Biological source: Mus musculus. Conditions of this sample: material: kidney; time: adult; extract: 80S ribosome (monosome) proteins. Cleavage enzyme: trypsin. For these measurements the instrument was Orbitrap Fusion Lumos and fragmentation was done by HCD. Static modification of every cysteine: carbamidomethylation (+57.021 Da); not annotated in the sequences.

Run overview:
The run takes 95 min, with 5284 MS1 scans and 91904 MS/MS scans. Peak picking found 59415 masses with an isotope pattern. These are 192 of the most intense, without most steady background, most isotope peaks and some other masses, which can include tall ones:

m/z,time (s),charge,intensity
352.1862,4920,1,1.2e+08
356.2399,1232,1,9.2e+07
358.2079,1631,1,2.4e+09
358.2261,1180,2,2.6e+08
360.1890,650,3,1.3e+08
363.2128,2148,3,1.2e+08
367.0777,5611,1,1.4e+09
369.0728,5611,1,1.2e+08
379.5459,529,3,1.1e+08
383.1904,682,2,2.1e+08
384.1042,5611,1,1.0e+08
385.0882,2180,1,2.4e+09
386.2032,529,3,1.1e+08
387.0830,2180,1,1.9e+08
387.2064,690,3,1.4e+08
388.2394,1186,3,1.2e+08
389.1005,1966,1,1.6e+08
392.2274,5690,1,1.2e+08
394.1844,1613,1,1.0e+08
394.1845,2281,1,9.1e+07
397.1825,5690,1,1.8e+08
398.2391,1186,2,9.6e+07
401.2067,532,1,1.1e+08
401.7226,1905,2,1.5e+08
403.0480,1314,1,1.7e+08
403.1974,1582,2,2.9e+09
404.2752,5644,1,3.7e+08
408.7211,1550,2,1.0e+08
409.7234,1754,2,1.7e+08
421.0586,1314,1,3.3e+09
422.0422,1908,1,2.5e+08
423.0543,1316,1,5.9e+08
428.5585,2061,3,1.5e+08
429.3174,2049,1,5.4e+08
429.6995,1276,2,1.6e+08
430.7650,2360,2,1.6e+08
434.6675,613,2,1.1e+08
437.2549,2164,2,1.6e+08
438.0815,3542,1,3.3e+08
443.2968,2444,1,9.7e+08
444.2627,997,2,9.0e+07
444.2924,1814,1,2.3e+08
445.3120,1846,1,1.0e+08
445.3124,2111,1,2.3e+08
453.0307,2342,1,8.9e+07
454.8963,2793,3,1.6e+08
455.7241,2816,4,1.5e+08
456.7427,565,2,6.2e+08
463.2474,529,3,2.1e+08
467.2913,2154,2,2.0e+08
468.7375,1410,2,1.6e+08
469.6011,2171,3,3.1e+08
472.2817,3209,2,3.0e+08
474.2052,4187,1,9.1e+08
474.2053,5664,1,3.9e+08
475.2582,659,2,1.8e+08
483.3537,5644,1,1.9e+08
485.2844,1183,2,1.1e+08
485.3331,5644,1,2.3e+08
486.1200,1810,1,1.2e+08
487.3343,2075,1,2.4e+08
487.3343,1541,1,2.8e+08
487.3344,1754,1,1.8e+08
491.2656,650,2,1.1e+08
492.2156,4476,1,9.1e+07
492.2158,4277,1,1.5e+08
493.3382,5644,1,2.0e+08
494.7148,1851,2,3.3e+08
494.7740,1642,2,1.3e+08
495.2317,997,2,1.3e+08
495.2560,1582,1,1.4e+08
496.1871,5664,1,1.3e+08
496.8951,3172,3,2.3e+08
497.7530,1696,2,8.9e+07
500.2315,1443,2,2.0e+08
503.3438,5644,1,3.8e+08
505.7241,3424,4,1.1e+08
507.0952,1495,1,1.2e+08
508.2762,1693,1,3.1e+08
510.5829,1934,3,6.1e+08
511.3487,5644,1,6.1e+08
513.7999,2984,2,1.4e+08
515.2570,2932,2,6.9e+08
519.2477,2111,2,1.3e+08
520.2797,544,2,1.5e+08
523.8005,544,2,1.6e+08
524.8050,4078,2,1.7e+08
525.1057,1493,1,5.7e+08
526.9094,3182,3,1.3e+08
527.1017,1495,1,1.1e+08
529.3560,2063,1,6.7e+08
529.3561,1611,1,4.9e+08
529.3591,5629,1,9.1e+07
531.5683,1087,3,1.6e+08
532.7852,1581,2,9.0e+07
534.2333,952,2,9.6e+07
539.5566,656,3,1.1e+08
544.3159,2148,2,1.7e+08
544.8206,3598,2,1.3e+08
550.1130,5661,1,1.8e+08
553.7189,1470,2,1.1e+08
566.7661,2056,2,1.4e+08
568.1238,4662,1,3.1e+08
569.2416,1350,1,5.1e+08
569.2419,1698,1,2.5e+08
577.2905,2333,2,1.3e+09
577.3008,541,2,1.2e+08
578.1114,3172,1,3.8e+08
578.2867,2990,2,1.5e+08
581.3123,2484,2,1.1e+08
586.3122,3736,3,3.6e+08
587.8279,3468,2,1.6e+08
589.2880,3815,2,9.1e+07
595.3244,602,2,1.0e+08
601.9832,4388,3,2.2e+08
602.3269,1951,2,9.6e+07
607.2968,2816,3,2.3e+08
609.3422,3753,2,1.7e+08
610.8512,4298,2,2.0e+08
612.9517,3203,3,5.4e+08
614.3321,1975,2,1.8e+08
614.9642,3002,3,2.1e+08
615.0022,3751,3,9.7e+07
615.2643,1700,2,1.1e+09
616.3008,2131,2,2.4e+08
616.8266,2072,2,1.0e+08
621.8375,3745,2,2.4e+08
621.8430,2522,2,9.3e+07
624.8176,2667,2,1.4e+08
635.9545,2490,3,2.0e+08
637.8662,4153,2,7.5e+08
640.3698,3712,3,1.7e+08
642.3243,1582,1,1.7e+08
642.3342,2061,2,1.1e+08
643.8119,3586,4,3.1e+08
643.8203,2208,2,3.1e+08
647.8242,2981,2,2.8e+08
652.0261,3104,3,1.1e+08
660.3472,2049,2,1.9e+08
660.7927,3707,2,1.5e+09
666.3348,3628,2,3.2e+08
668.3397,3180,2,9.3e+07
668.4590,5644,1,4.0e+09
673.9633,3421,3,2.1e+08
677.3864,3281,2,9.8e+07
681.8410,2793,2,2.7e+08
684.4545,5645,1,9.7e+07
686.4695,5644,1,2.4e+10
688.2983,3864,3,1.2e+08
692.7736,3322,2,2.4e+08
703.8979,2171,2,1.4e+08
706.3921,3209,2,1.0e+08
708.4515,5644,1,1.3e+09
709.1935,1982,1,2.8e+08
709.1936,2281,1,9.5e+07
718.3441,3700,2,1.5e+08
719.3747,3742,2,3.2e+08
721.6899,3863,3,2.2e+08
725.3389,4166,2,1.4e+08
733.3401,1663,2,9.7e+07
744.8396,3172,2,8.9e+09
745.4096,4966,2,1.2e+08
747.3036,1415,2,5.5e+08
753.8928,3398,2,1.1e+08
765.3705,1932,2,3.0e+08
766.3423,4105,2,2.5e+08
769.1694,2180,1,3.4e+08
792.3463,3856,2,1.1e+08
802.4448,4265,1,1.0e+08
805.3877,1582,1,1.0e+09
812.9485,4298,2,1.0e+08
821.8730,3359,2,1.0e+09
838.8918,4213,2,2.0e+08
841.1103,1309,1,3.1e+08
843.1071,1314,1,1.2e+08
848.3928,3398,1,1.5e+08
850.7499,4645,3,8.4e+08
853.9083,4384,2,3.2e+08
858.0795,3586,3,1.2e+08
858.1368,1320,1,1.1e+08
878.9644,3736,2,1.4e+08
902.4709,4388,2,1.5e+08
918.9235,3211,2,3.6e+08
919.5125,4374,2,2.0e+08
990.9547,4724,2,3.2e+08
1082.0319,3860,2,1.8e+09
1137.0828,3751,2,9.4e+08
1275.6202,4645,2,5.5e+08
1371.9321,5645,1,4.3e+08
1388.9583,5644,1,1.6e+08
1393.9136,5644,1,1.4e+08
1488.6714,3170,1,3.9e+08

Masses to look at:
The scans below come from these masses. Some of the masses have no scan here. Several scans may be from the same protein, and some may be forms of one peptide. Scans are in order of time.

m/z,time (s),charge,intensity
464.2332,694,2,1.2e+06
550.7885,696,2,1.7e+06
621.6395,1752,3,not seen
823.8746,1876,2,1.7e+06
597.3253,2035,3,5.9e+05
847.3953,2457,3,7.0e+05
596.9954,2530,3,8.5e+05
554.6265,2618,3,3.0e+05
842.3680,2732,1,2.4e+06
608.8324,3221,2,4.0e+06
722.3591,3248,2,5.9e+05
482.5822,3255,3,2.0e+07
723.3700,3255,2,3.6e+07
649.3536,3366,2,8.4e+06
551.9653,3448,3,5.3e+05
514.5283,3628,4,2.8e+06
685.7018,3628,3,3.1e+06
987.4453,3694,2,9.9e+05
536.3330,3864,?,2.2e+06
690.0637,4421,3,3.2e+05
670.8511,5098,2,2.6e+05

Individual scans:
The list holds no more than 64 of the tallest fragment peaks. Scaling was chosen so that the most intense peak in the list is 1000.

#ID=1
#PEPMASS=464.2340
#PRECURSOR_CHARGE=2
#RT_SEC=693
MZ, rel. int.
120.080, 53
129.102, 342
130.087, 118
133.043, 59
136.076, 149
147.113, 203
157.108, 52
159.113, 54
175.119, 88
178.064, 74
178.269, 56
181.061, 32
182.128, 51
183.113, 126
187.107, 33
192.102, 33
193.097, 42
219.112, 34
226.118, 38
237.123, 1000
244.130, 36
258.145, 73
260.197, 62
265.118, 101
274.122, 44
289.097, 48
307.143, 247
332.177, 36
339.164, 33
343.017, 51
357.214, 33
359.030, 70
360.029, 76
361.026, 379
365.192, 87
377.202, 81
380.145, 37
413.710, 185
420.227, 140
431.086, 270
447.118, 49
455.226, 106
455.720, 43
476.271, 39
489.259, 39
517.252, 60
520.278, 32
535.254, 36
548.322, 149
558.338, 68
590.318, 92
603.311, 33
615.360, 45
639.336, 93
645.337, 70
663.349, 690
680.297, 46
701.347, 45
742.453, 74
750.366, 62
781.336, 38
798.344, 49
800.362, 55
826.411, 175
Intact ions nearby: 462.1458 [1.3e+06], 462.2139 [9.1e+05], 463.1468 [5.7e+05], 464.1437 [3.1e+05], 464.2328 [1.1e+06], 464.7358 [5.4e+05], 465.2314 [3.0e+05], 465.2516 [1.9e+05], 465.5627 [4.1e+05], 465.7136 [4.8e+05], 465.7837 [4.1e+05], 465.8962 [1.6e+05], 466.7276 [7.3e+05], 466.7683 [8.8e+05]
Peak assignments: 147.113 [y1+], 307.143 [y2+], 420.227 [y3+], 548.322 [y4+], 663.349 [y5+], 332.177 [y5++], 826.411 [y6+], 413.710 [y6++], 265.118 [b2+], 380.145 [b3+], 129.102 [y1-H2O+], 130.087 [y1-NH3+], 645.337 [y5-H2O+], 603.311 [b5-H2O+], 237.123 [a2+], 455.226 [precursor-H2O++], 455.720 [precursor-NH3++], 244.130 [int. DK], 274.122 [int. LC], 357.214 [int. DKL], 520.278 [int. YDKL], 133.043 [imm. C(cam)], 136.076 [imm. Y]
Rank 1: TYDKLCK
Reliability: firm

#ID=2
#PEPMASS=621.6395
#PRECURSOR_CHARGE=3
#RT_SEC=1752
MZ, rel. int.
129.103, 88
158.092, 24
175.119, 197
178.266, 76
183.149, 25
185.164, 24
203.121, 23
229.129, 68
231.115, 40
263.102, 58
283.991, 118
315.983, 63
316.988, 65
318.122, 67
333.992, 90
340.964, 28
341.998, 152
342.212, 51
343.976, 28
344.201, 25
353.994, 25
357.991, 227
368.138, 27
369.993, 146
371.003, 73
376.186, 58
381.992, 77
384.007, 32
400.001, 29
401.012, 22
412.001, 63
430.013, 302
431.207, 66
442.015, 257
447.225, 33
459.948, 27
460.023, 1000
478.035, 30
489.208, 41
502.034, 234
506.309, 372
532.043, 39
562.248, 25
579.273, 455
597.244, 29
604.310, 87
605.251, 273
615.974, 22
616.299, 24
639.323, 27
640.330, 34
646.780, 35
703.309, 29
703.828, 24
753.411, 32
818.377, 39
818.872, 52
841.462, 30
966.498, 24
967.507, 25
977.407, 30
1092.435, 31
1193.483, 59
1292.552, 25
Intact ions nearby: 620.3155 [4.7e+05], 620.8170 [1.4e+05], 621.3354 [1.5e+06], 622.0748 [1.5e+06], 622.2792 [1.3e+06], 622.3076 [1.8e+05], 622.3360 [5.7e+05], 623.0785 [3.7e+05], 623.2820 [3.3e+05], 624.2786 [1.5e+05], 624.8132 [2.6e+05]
Peak assignments: 175.119 [y1+], 977.407 [y8+], 489.208 [y8++], 1092.435 [y9+], 1193.483 [y10+], 597.244 [y10++], 1292.552 [y11+], 646.780 [y11++], 818.377 [y14++], 158.092 [y1-NH3+], 818.872 [y14++ isotope]
Rank 1: KVMVIVTDGESHDNYR
Reliability: good

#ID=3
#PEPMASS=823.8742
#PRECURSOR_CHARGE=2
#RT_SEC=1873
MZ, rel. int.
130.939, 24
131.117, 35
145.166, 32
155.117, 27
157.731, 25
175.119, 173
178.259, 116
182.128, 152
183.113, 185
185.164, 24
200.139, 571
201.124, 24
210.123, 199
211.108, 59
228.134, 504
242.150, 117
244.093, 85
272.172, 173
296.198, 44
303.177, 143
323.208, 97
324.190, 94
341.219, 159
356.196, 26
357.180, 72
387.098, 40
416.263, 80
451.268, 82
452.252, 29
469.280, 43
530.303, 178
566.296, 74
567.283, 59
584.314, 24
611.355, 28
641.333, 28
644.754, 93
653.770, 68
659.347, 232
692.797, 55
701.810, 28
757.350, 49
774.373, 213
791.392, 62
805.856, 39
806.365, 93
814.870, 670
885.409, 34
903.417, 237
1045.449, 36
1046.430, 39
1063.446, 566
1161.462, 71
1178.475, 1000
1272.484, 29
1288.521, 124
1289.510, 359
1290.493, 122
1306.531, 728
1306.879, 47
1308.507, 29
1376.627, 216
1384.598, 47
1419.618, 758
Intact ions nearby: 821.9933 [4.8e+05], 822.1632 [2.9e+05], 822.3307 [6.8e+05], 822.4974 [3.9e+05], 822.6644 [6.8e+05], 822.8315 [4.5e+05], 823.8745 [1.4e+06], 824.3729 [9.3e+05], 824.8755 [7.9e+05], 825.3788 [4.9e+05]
Peak assignments: 175.119 [y1+], 303.177 [y2+], 416.263 [y3+], 530.303 [y4+], 659.347 [y5+], 774.373 [y6+], 903.417 [y7+], 1063.446 [y8+], 1178.475 [y9+], 1306.531 [y10+], 653.770 [y10++], 1419.618 [y11+], 228.134 [b2+], 341.219 [b3+], 469.280 [b4+], 641.333 [y5-H2O+], 757.350 [y6-NH3+], 885.409 [y7-H2O+], 1046.430 [y8-NH3+], 1288.521 [y10-H2O+], 1289.510 [y10-NH3+], 210.123 [b2-H2O+], 211.108 [b2-NH3+], 323.208 [b3-H2O+], 324.190 [b3-NH3+], 451.268 [b4-H2O+], 452.252 [b4-NH3+], 566.296 [b5-H2O+], 567.283 [b5-NH3+], 200.139 [a2+], 814.870 [precursor-H2O++], 242.150 [int. IQ], 244.093 [int. QD], 356.196 [int. NIQ], 357.180 [int. IQD]
Rank 1: QVIQDCEDENIQR
Reliability: firm

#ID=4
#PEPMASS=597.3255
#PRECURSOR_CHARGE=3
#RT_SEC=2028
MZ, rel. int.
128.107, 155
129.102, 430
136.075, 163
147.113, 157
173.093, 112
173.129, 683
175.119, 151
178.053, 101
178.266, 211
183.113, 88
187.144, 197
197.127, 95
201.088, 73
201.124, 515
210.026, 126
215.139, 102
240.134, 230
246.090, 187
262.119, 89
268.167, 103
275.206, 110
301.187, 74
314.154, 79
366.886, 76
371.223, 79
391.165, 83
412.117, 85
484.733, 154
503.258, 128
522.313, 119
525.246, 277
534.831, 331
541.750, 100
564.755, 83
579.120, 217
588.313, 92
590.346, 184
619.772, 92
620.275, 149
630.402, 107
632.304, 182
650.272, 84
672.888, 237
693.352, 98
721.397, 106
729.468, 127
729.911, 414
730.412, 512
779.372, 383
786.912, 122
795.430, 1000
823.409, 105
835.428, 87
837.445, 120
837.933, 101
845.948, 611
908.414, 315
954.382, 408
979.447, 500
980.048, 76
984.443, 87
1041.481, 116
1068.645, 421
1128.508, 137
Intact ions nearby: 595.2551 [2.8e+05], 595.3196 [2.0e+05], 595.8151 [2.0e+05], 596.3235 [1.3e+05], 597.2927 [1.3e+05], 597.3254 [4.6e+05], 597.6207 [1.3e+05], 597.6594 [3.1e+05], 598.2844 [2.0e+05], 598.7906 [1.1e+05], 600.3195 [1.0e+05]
Peak assignments: 147.113 [y1+], 275.206 [y2+], 630.402 [y5+], 729.468 [y6+], 1068.645 [y9+], 534.831 [y9++], 672.888 [y11++], 729.911 [y12++], 795.430 [y13++], 845.948 [y14++], 201.124 [b2+], 129.102 [y1-H2O+], 590.346 [y10-H2O++], 721.397 [y12-NH3++], 786.912 [y13-NH3++], 837.445 [y14-NH3++], 183.113 [b2-H2O+], 314.154 [b3-H2O+], 173.129 [a2+], 246.090 [int. MN], 262.119 [int. NF], 730.412 [y12++ isotope]
Rank 1: VTMNFEPNKVNIQKK
Reliability: firm

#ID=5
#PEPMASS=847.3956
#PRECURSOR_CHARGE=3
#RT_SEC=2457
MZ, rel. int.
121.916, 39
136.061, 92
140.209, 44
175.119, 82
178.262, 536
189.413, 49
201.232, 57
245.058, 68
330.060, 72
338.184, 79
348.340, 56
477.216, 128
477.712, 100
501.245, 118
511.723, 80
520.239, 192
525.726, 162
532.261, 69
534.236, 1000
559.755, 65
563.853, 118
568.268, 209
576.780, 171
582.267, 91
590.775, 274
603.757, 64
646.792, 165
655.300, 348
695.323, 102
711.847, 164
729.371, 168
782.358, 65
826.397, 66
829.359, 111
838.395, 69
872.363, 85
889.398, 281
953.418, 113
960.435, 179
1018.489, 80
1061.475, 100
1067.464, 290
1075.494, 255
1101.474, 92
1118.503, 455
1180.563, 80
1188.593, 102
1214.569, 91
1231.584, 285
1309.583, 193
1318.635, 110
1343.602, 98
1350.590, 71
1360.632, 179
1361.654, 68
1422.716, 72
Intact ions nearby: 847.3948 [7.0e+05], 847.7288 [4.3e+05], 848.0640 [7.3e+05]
Peak assignments: 175.119 [y1+], 338.184 [y2+], 501.245 [y3+], 729.371 [y5+], 889.398 [y6+], 960.435 [y7+], 1061.475 [y8+], 1118.503 [y9+], 559.755 [y9++], 1231.584 [y10+], 1360.632 [y11+], 532.261 [b5+], 695.323 [b6+], 782.358 [b7+], 953.418 [b9+], 477.216 [b9++], 1067.464 [b10+], 534.236 [b10++], 1180.563 [b11+], 590.775 [b11++], 1309.583 [b12+], 655.300 [b12++], 711.847 [b13++], 826.397 [b16++], 872.363 [y6-NH3+], 1101.474 [y9-NH3+], 1214.569 [y10-NH3+], 1343.602 [y11-NH3+], 525.726 [b10-NH3++], 582.267 [b11-NH3++], 646.792 [b12-NH3++]
Rank 1: TGVHHYSGNNIELGTACGK(+43.01)YYR
Reliability: good

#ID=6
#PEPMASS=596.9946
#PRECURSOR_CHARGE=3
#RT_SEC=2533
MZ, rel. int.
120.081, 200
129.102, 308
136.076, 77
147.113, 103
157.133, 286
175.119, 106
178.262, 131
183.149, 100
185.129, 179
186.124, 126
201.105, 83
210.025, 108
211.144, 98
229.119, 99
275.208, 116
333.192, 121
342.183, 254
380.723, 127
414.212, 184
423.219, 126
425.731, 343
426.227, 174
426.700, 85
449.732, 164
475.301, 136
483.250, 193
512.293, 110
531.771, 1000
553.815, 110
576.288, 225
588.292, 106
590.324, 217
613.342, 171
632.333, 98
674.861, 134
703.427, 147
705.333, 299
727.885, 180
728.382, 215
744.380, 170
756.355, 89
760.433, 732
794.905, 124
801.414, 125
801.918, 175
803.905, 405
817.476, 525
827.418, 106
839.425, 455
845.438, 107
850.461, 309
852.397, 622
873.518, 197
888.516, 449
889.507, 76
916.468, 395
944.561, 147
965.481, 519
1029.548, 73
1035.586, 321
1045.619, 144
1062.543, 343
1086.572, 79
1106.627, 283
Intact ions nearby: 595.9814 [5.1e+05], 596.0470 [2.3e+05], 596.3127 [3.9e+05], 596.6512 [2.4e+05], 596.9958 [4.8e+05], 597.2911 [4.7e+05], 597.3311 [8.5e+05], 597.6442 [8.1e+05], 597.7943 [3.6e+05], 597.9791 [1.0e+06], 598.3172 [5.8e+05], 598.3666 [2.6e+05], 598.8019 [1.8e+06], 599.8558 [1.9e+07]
Peak assignments: 147.113 [y1+], 475.301 [y4+], 590.324 [y5+], 760.433 [y7+], 380.723 [y7++], 873.518 [y8+], 944.561 [y9+], 1045.619 [y10+], 512.293 [b5+], 613.342 [b6+], 744.380 [b7+], 845.438 [b8+], 423.219 [b8++], 916.468 [b9+], 1029.548 [b10+], 1086.572 [b11+], 129.102 [y1-H2O+], 827.418 [b8-H2O+], 414.212 [b8-H2O++], 449.732 [b9-H2O++]
Rank 1: RGGLQTMTALGIDTARK
Reliability: firm
Likely also present: IAEENGAAFAGGTDLVKK/3 at m/z 597.65, with 185.129 [b2+], 275.208 [y2+], 756.355 [b8+], 817.476 [y8+], 888.516 [y9+], 1035.586 [y10+], 1106.627 [y11+]

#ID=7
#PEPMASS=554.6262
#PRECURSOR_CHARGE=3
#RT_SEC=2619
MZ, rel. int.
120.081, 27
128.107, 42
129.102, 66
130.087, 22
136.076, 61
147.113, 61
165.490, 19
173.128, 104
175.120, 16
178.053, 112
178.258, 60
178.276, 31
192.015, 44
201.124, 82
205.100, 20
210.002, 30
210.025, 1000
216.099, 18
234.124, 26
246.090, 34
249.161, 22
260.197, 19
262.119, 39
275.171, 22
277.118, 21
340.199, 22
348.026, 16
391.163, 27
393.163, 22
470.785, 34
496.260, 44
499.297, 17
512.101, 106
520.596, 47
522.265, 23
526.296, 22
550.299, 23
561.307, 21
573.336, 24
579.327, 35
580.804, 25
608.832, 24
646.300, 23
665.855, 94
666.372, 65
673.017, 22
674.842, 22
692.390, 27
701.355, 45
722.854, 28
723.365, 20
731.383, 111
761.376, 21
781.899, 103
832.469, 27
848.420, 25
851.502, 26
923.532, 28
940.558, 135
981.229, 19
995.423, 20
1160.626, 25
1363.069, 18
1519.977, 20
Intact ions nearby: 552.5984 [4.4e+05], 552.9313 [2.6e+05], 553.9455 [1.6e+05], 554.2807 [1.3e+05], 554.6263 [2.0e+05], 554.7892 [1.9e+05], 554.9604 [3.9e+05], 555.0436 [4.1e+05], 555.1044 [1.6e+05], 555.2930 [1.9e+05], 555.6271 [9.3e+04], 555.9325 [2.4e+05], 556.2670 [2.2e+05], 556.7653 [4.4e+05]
Against scan 4, this peptide measures about 128.10 Da lighter. Recurring here: scan 4's b2+ and y1+. Shifted by that mass, divided by the ion's charge: scan 4's y9+ to 940.558 (y8+ here), y9++ to 470.785 (y8++ here), y11++ to 608.832 (y10++ here), y12++ to 665.855 (y11++ here), y13++ to 731.383 (y12++ here).
Peak assignments: 147.113 [y1+], 275.171 [y2+], 940.558 [y8+], 470.785 [y8++], 608.832 [y10++], 665.855 [y11++], 731.383 [y12++], 781.899 [y13++], 201.124 [b2+], 129.102 [y1-H2O+], 130.087 [y1-NH3+], 923.532 [y8-NH3+], 526.296 [y9-H2O++], 722.854 [y12-NH3++], 173.128 [a2+], 340.199 [int. PNK], 391.163 [int. NFE], 120.081 [imm. F]
Rank 1: VTMNFEPNKVNIQK
Reliability: firm

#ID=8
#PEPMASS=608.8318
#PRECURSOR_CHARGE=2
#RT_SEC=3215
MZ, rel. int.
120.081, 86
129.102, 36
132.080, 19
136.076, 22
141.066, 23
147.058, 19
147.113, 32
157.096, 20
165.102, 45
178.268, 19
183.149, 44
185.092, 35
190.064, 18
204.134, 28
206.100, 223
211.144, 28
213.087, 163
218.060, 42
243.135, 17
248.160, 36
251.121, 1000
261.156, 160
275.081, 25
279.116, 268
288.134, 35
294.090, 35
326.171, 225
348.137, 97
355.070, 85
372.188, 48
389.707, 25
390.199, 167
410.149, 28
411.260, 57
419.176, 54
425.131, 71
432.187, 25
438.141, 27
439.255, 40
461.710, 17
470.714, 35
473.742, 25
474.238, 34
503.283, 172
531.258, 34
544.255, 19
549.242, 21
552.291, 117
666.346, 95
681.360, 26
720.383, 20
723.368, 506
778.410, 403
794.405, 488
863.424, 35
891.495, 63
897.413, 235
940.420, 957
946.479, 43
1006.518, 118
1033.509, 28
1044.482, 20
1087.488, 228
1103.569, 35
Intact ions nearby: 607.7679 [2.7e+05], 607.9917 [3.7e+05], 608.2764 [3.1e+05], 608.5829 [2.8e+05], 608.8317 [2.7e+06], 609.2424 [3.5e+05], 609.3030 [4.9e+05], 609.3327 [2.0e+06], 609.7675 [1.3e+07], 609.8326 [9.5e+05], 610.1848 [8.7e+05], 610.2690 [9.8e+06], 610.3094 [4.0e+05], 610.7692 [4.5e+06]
Peak assignments: 147.113 [y1+], 248.160 [y2+], 681.360 [y6+], 778.410 [y7+], 389.707 [y7++], 891.495 [y8+], 1006.518 [y9+], 1103.569 [y10+], 552.291 [y10++], 211.144 [b2+], 326.171 [b3+], 439.255 [b4+], 129.102 [y1-H2O+], 183.149 [a2+], 411.260 [a4+], 136.076 [imm. Y]
Rank 1: LPDLPGNYVTK
Reliability: firm

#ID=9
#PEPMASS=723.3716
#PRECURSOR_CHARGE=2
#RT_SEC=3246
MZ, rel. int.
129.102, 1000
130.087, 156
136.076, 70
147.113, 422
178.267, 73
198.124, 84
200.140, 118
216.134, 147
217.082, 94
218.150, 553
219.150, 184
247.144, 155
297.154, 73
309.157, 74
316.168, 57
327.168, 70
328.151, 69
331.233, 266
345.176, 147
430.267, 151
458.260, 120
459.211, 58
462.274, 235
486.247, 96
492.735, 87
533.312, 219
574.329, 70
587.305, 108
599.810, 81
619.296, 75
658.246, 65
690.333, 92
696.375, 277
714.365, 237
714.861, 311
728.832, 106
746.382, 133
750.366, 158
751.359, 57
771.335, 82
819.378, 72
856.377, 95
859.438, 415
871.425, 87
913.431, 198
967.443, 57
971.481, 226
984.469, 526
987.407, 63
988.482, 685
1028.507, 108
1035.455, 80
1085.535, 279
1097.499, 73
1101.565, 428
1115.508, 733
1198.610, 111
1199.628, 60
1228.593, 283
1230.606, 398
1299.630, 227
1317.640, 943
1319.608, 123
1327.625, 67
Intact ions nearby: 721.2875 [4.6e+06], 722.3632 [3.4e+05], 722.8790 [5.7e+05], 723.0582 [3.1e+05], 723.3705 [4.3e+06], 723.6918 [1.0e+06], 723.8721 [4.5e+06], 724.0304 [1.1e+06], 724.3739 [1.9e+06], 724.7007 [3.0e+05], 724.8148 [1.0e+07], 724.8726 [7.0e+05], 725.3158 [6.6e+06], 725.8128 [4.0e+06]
Peak assignments: 147.113 [y1+], 218.150 [y2+], 331.233 [y3+], 462.274 [y4+], 533.312 [y5+], 696.375 [y6+], 859.438 [y7+], 988.482 [y8+], 1101.565 [y9+], 1230.606 [y10+], 1317.640 [y11+], 216.134 [b2+], 345.176 [b3+], 458.260 [b4+], 587.305 [b5+], 750.366 [b6+], 913.431 [b7+], 984.469 [b8+], 492.735 [b8++], 1115.508 [b9+], 1228.593 [b10+], 1299.630 [b11+], 129.102 [y1-H2O+], 130.087 [y1-NH3+], 200.140 [y2-H2O+], 198.124 [b2-H2O+], 327.168 [b3-H2O+], 328.151 [b3-NH3+], 967.443 [b8-NH3+], 1097.499 [b9-H2O+], 430.267 [a4+], 714.365 [precursor-H2O++], 714.861 [precursor-NH3++], 217.082 [int. SE], 316.168 [int. AML], 459.211 [int. SEIE], 136.076 [imm. Y]
Rank 1: KSEIEYYAMLAK
Reliability: firm

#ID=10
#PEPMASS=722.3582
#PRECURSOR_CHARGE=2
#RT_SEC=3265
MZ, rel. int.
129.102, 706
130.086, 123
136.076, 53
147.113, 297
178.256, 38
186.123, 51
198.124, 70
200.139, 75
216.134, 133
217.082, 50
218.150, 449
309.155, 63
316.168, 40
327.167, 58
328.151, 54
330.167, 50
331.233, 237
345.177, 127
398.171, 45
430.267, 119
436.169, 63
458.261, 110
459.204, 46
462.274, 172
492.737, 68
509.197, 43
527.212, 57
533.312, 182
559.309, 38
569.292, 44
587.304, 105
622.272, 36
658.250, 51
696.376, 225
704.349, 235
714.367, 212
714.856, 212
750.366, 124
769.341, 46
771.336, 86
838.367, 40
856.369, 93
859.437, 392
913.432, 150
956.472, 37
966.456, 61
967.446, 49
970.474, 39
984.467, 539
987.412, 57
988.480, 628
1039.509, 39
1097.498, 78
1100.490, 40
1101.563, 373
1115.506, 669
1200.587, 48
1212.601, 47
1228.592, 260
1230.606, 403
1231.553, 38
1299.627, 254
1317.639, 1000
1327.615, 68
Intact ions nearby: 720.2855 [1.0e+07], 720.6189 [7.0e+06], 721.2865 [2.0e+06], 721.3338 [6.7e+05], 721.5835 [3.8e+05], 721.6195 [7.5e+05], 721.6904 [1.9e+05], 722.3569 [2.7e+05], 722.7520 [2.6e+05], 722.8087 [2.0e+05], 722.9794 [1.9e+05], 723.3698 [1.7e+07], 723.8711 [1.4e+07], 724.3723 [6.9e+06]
Peak assignments: none made
Rank 1: none found

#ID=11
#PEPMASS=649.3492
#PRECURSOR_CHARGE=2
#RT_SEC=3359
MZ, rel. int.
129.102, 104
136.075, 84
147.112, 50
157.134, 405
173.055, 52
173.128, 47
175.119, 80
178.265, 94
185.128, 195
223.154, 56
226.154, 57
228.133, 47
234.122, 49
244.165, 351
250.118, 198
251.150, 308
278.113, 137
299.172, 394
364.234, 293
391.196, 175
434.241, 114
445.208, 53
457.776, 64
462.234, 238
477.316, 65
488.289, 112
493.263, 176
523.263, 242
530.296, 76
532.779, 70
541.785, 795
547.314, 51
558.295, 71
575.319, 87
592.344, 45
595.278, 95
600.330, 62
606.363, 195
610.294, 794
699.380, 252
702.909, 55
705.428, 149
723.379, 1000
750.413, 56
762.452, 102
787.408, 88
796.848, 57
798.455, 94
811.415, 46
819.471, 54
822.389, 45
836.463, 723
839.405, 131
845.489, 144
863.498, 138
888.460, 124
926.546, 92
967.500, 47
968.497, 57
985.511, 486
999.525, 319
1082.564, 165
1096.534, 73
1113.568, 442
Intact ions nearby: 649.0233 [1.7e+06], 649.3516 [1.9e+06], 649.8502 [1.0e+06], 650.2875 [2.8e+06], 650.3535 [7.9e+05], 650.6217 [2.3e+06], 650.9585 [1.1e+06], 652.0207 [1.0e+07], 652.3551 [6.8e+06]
Peak assignments: 175.119 [y1+], 523.263 [y4+], 610.294 [y5+], 723.379 [y6+], 836.463 [y7+], 999.525 [y8+], 1113.568 [y9+], 185.128 [b2+], 299.172 [b3+], 462.234 [b4+], 575.319 [b5+], 1096.534 [y9-NH3+], 445.208 [b4-NH3+], 558.295 [b5-NH3+], 157.134 [a2+], 434.241 [a4+], 228.133 [int. IN], 250.118 [int. NY-CO], 278.113 [int. NY], 391.196 [int. INY], 136.075 [imm. Y]
Rank 1: AINYLISGYQR
Reliability: firm
Likely also present: LHIIEVGTPPTGNQPFPK/3 at m/z 649.02, with 147.112 [y1+], 244.165 [y2+], 251.150 [b2+], 364.234 [b3+], 477.316 [b4+], 488.289 [y4+], 606.363 [b5+], 705.428 [b6+], 762.452 [b7+], 787.408 [y7+], 863.498 [b8+], 888.460 [y8+], 985.511 [y9+], 1082.564 [y10+]

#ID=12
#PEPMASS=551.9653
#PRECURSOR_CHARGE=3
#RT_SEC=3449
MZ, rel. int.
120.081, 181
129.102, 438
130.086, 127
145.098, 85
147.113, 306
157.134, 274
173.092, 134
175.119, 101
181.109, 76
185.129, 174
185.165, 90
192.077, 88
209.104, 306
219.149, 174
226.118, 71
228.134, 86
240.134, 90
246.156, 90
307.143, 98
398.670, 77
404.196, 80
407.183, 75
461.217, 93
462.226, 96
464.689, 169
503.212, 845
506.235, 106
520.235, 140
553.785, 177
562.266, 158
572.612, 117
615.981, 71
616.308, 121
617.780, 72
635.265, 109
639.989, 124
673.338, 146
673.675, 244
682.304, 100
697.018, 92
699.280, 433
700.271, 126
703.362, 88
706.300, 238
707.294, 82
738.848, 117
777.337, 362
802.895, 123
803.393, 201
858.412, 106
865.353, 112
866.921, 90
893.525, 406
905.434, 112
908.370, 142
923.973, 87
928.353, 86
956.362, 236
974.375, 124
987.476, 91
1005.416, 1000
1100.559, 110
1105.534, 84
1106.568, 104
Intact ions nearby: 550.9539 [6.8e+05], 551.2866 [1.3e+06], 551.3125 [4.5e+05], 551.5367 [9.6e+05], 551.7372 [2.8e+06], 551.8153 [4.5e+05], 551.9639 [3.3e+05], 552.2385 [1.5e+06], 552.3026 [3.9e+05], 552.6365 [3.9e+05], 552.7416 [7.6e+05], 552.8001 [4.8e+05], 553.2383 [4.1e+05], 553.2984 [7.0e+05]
Peak assignments: 147.113 [y1+], 987.476 [y8+], 1100.559 [y9+], 228.134 [b2+], 129.102 [y1-H2O+], 130.086 [y1-NH3+], 120.081 [imm. F]
Rank 1: LNNLVLFDKATYDK
Reliability: good
Likely also present: LATALQKLEEAEKAADESER/4 at m/z 551.29, with 175.119 [y1+], 185.129 [b2+], 520.235 [y4+], 635.265 [y5+], 706.300 [y6+], 777.337 [y7+], 905.434 [y8+]

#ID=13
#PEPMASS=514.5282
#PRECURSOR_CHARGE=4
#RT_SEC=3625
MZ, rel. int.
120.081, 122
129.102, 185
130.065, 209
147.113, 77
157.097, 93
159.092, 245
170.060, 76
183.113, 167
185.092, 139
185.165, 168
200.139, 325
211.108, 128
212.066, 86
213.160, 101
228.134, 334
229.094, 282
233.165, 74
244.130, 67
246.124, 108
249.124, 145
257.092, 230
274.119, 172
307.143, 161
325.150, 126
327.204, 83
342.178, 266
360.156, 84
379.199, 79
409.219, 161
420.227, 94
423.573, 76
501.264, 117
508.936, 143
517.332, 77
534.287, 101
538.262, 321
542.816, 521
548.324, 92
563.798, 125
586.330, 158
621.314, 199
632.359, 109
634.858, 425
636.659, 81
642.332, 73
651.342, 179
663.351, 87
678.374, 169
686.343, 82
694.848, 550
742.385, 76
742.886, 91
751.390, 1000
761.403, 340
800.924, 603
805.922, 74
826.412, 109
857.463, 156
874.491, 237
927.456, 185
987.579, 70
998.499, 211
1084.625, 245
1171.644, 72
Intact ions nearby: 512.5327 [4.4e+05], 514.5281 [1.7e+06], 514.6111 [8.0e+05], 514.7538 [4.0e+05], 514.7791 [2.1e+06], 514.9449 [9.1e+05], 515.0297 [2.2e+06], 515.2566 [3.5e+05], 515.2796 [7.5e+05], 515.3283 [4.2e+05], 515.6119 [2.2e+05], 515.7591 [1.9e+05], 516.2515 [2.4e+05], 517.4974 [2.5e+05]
Compared with scan 1, the neutral mass is about 1127.63 Da heavier. Shared peaks include that scan's y1+, y2+, y3+, y4+, y5+ and y6+.
Peak assignments: 147.113 [y1+], 307.143 [y2+], 420.227 [y3+], 548.324 [y4+], 663.351 [y5+], 826.412 [y6+], 927.456 [y7+], 998.499 [y8+], 563.798 [y9++], 621.314 [y10++], 694.848 [y11++], 751.390 [y12++], 501.264 [y12+++], 800.924 [y13++], 534.287 [y13+++], 857.463 [y14++], 228.134 [b2+], 342.178 [b3+], 129.102 [y1-H2O+], 742.385 [y12-H2O++], 211.108 [b2-NH3+], 325.150 [b3-NH3+], 200.139 [a2+], 185.165 [int. LV-CO], 213.160 [int. LV], 229.094 [int. NN], 244.130 [int. DK], 327.204 [int. NLV], 120.081 [imm. F], 742.886 [y12-H2O++ isotope]
Rank 1: LNNLVLFDKATYDKLCK
Reliability: firm
Likely also present: WSPSPLIEDLKEK/3 at m/z 514.61, with 274.119 [b2+], 517.332 [y4+], 632.359 [y5+], 761.403 [y6+], 874.491 [y7+], 987.579 [y8+], 1084.625 [y9+]

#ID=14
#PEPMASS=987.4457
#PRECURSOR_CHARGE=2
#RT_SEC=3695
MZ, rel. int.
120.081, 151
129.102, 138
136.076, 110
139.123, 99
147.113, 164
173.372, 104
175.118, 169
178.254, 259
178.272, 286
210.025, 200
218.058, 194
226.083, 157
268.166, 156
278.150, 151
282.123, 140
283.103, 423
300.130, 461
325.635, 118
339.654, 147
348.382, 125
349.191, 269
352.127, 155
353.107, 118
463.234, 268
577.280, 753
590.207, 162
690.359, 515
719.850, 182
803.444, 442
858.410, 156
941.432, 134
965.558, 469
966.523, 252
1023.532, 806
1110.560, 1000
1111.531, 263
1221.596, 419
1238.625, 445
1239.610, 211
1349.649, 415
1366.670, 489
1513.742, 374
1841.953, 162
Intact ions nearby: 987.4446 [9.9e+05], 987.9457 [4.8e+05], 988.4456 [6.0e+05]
Peak assignments: 147.113 [y1+], 278.150 [y2+], 349.191 [y3+], 463.234 [y4+], 577.280 [y5+], 690.359 [y6+], 803.444 [y7+], 966.523 [y8+], 1023.532 [y9+], 1110.560 [y10+], 1238.625 [y11+], 1366.670 [y12+], 1513.742 [y13+], 129.102 [y1-H2O+], 1221.596 [y11-NH3+], 1349.649 [y12-NH3+], 226.083 [b2-H2O+], 283.103 [b3-H2O+], 590.207 [b5-H2O+], 218.058 [int. GC], 300.130 [int. NNA], 120.081 [imm. F], 136.076 [imm. Y]
Rank 1: ENGCFQQSGYLLNNAMK
Reliability: firm

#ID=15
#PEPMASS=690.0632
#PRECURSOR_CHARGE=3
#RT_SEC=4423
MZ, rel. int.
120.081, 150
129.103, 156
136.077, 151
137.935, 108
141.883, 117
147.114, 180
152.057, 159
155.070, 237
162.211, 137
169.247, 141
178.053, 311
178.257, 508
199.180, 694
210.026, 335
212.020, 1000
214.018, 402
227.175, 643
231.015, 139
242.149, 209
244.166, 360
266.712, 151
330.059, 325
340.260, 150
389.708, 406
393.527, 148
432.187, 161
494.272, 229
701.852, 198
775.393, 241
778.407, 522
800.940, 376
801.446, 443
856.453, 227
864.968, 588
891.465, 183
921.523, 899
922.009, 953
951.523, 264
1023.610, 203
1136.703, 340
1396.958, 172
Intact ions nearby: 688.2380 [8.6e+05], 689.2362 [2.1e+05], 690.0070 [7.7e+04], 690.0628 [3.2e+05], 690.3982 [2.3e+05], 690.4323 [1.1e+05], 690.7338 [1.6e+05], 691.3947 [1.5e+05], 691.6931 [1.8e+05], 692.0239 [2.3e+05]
Compared with scan 8, the neutral mass is about 851.52 Da heavier. The peaks in common include that scan's y1+, y7+ and y7++.
Peak assignments: 147.114 [y1+], 778.407 [y7+], 389.708 [y7++], 800.940 [y14++], 864.968 [y15++], 921.523 [y16++], 227.175 [b2+], 340.260 [b3+], 129.103 [y1-H2O+], 856.453 [y15-NH3++], 199.180 [a2+], 432.187 [int. PGNY], 136.077 [imm. Y], 801.446 [y14++ isotope]
Rank 1: LLLQEVRLPDLPGNYVTK
Reliability: good

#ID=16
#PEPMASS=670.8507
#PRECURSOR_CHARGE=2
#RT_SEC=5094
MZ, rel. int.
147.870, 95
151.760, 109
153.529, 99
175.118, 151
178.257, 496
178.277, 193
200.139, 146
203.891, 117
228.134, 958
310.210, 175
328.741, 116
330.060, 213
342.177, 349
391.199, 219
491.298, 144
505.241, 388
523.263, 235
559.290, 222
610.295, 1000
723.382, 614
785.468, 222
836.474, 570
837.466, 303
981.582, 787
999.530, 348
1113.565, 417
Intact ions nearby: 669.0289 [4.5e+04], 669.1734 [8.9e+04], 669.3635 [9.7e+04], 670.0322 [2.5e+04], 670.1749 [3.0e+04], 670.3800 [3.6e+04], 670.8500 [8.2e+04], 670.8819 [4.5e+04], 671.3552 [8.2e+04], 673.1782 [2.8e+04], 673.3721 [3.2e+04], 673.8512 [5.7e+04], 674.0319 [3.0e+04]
Against scan 11, the neutral mass is about 43.00 Da heavier. The peaks in common include scan 11's y1+, y4+, y5+, y6+, y7+, y8+ and y9+. Shifted by that mass: scan 11's b2+ to 228.134, b3+ to 342.177, b4+ to 505.241.
Peak assignments: 175.118 [y1+], 523.263 [y4+], 610.295 [y5+], 723.382 [y6+], 836.474 [y7+], 999.530 [y8+], 1113.565 [y9+], 228.134 [b2+], 342.177 [b3+], 505.241 [b4+], 200.139 [a2+], 391.199 [int. INY]
Rank 1: (+43.01)-AINYLISGYQR
Reliability: fair

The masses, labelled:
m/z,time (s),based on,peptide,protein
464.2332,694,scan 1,TYDKLCK,Rps25
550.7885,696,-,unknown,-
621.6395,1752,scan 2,KVMVIVTDGESHDNYR,Itga1
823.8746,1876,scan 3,QVIQDCEDENIQR,Itga1
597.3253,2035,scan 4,VTMNFEPNKVNIQKK,Itga1
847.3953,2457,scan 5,TGVHHYSGNNIELGTACGK(+43.01)YYR,Rpl30
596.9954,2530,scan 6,RGGLQTMTALGIDTARK,Itga1
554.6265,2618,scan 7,VTMNFEPNKVNIQK,Itga1
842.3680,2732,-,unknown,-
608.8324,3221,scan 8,LPDLPGNYVTK,Pzp
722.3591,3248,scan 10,unknown,-
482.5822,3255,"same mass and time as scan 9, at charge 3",KSEIEYYAMLAK,Rpl30
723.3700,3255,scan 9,KSEIEYYAMLAK,Rpl30
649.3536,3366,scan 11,AINYLISGYQR,Pzp
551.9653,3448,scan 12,LNNLVLFDKATYDK,Rps25
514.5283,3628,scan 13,LNNLVLFDKATYDKLCK,Rps25
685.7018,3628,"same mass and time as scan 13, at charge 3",LNNLVLFDKATYDKLCK,Rps25
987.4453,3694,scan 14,ENGCFQQSGYLLNNAMK,Pzp
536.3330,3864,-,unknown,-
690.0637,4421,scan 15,LLLQEVRLPDLPGNYVTK,Pzp
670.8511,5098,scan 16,(+43.01)-AINYLISGYQR (uncertain),"Pzp, if the peptide is right"

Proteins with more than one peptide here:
- Scans 1, 12 and 13: 3 peptides of Small ribosomal subunit protein eS25 (Rps25, P62852). These scans cover residues 44-60 of its 125 residues.
- Scans 2, 3, 4, 6 and 7: 5 peptides of Integrin alpha-1 (Itga1, Q3V3R4). These scans cover residues 243-259, 274-289, 292-304 and 671-685 of its 1179 residues.
- Scans 5 and 9: 2 peptides of Large ribosomal subunit protein eL30 (Rpl30, P62889). These scans cover residues 57-90 of its 115 residues.
- Scans 8, 11, 14 and 15: 4 peptides of Pregnancy zone protein (Pzp, Q61838). These scans cover residues 1016-1026, 1089-1105 and 1316-1333 of its 1495 residues. Scan 16 may belong here too.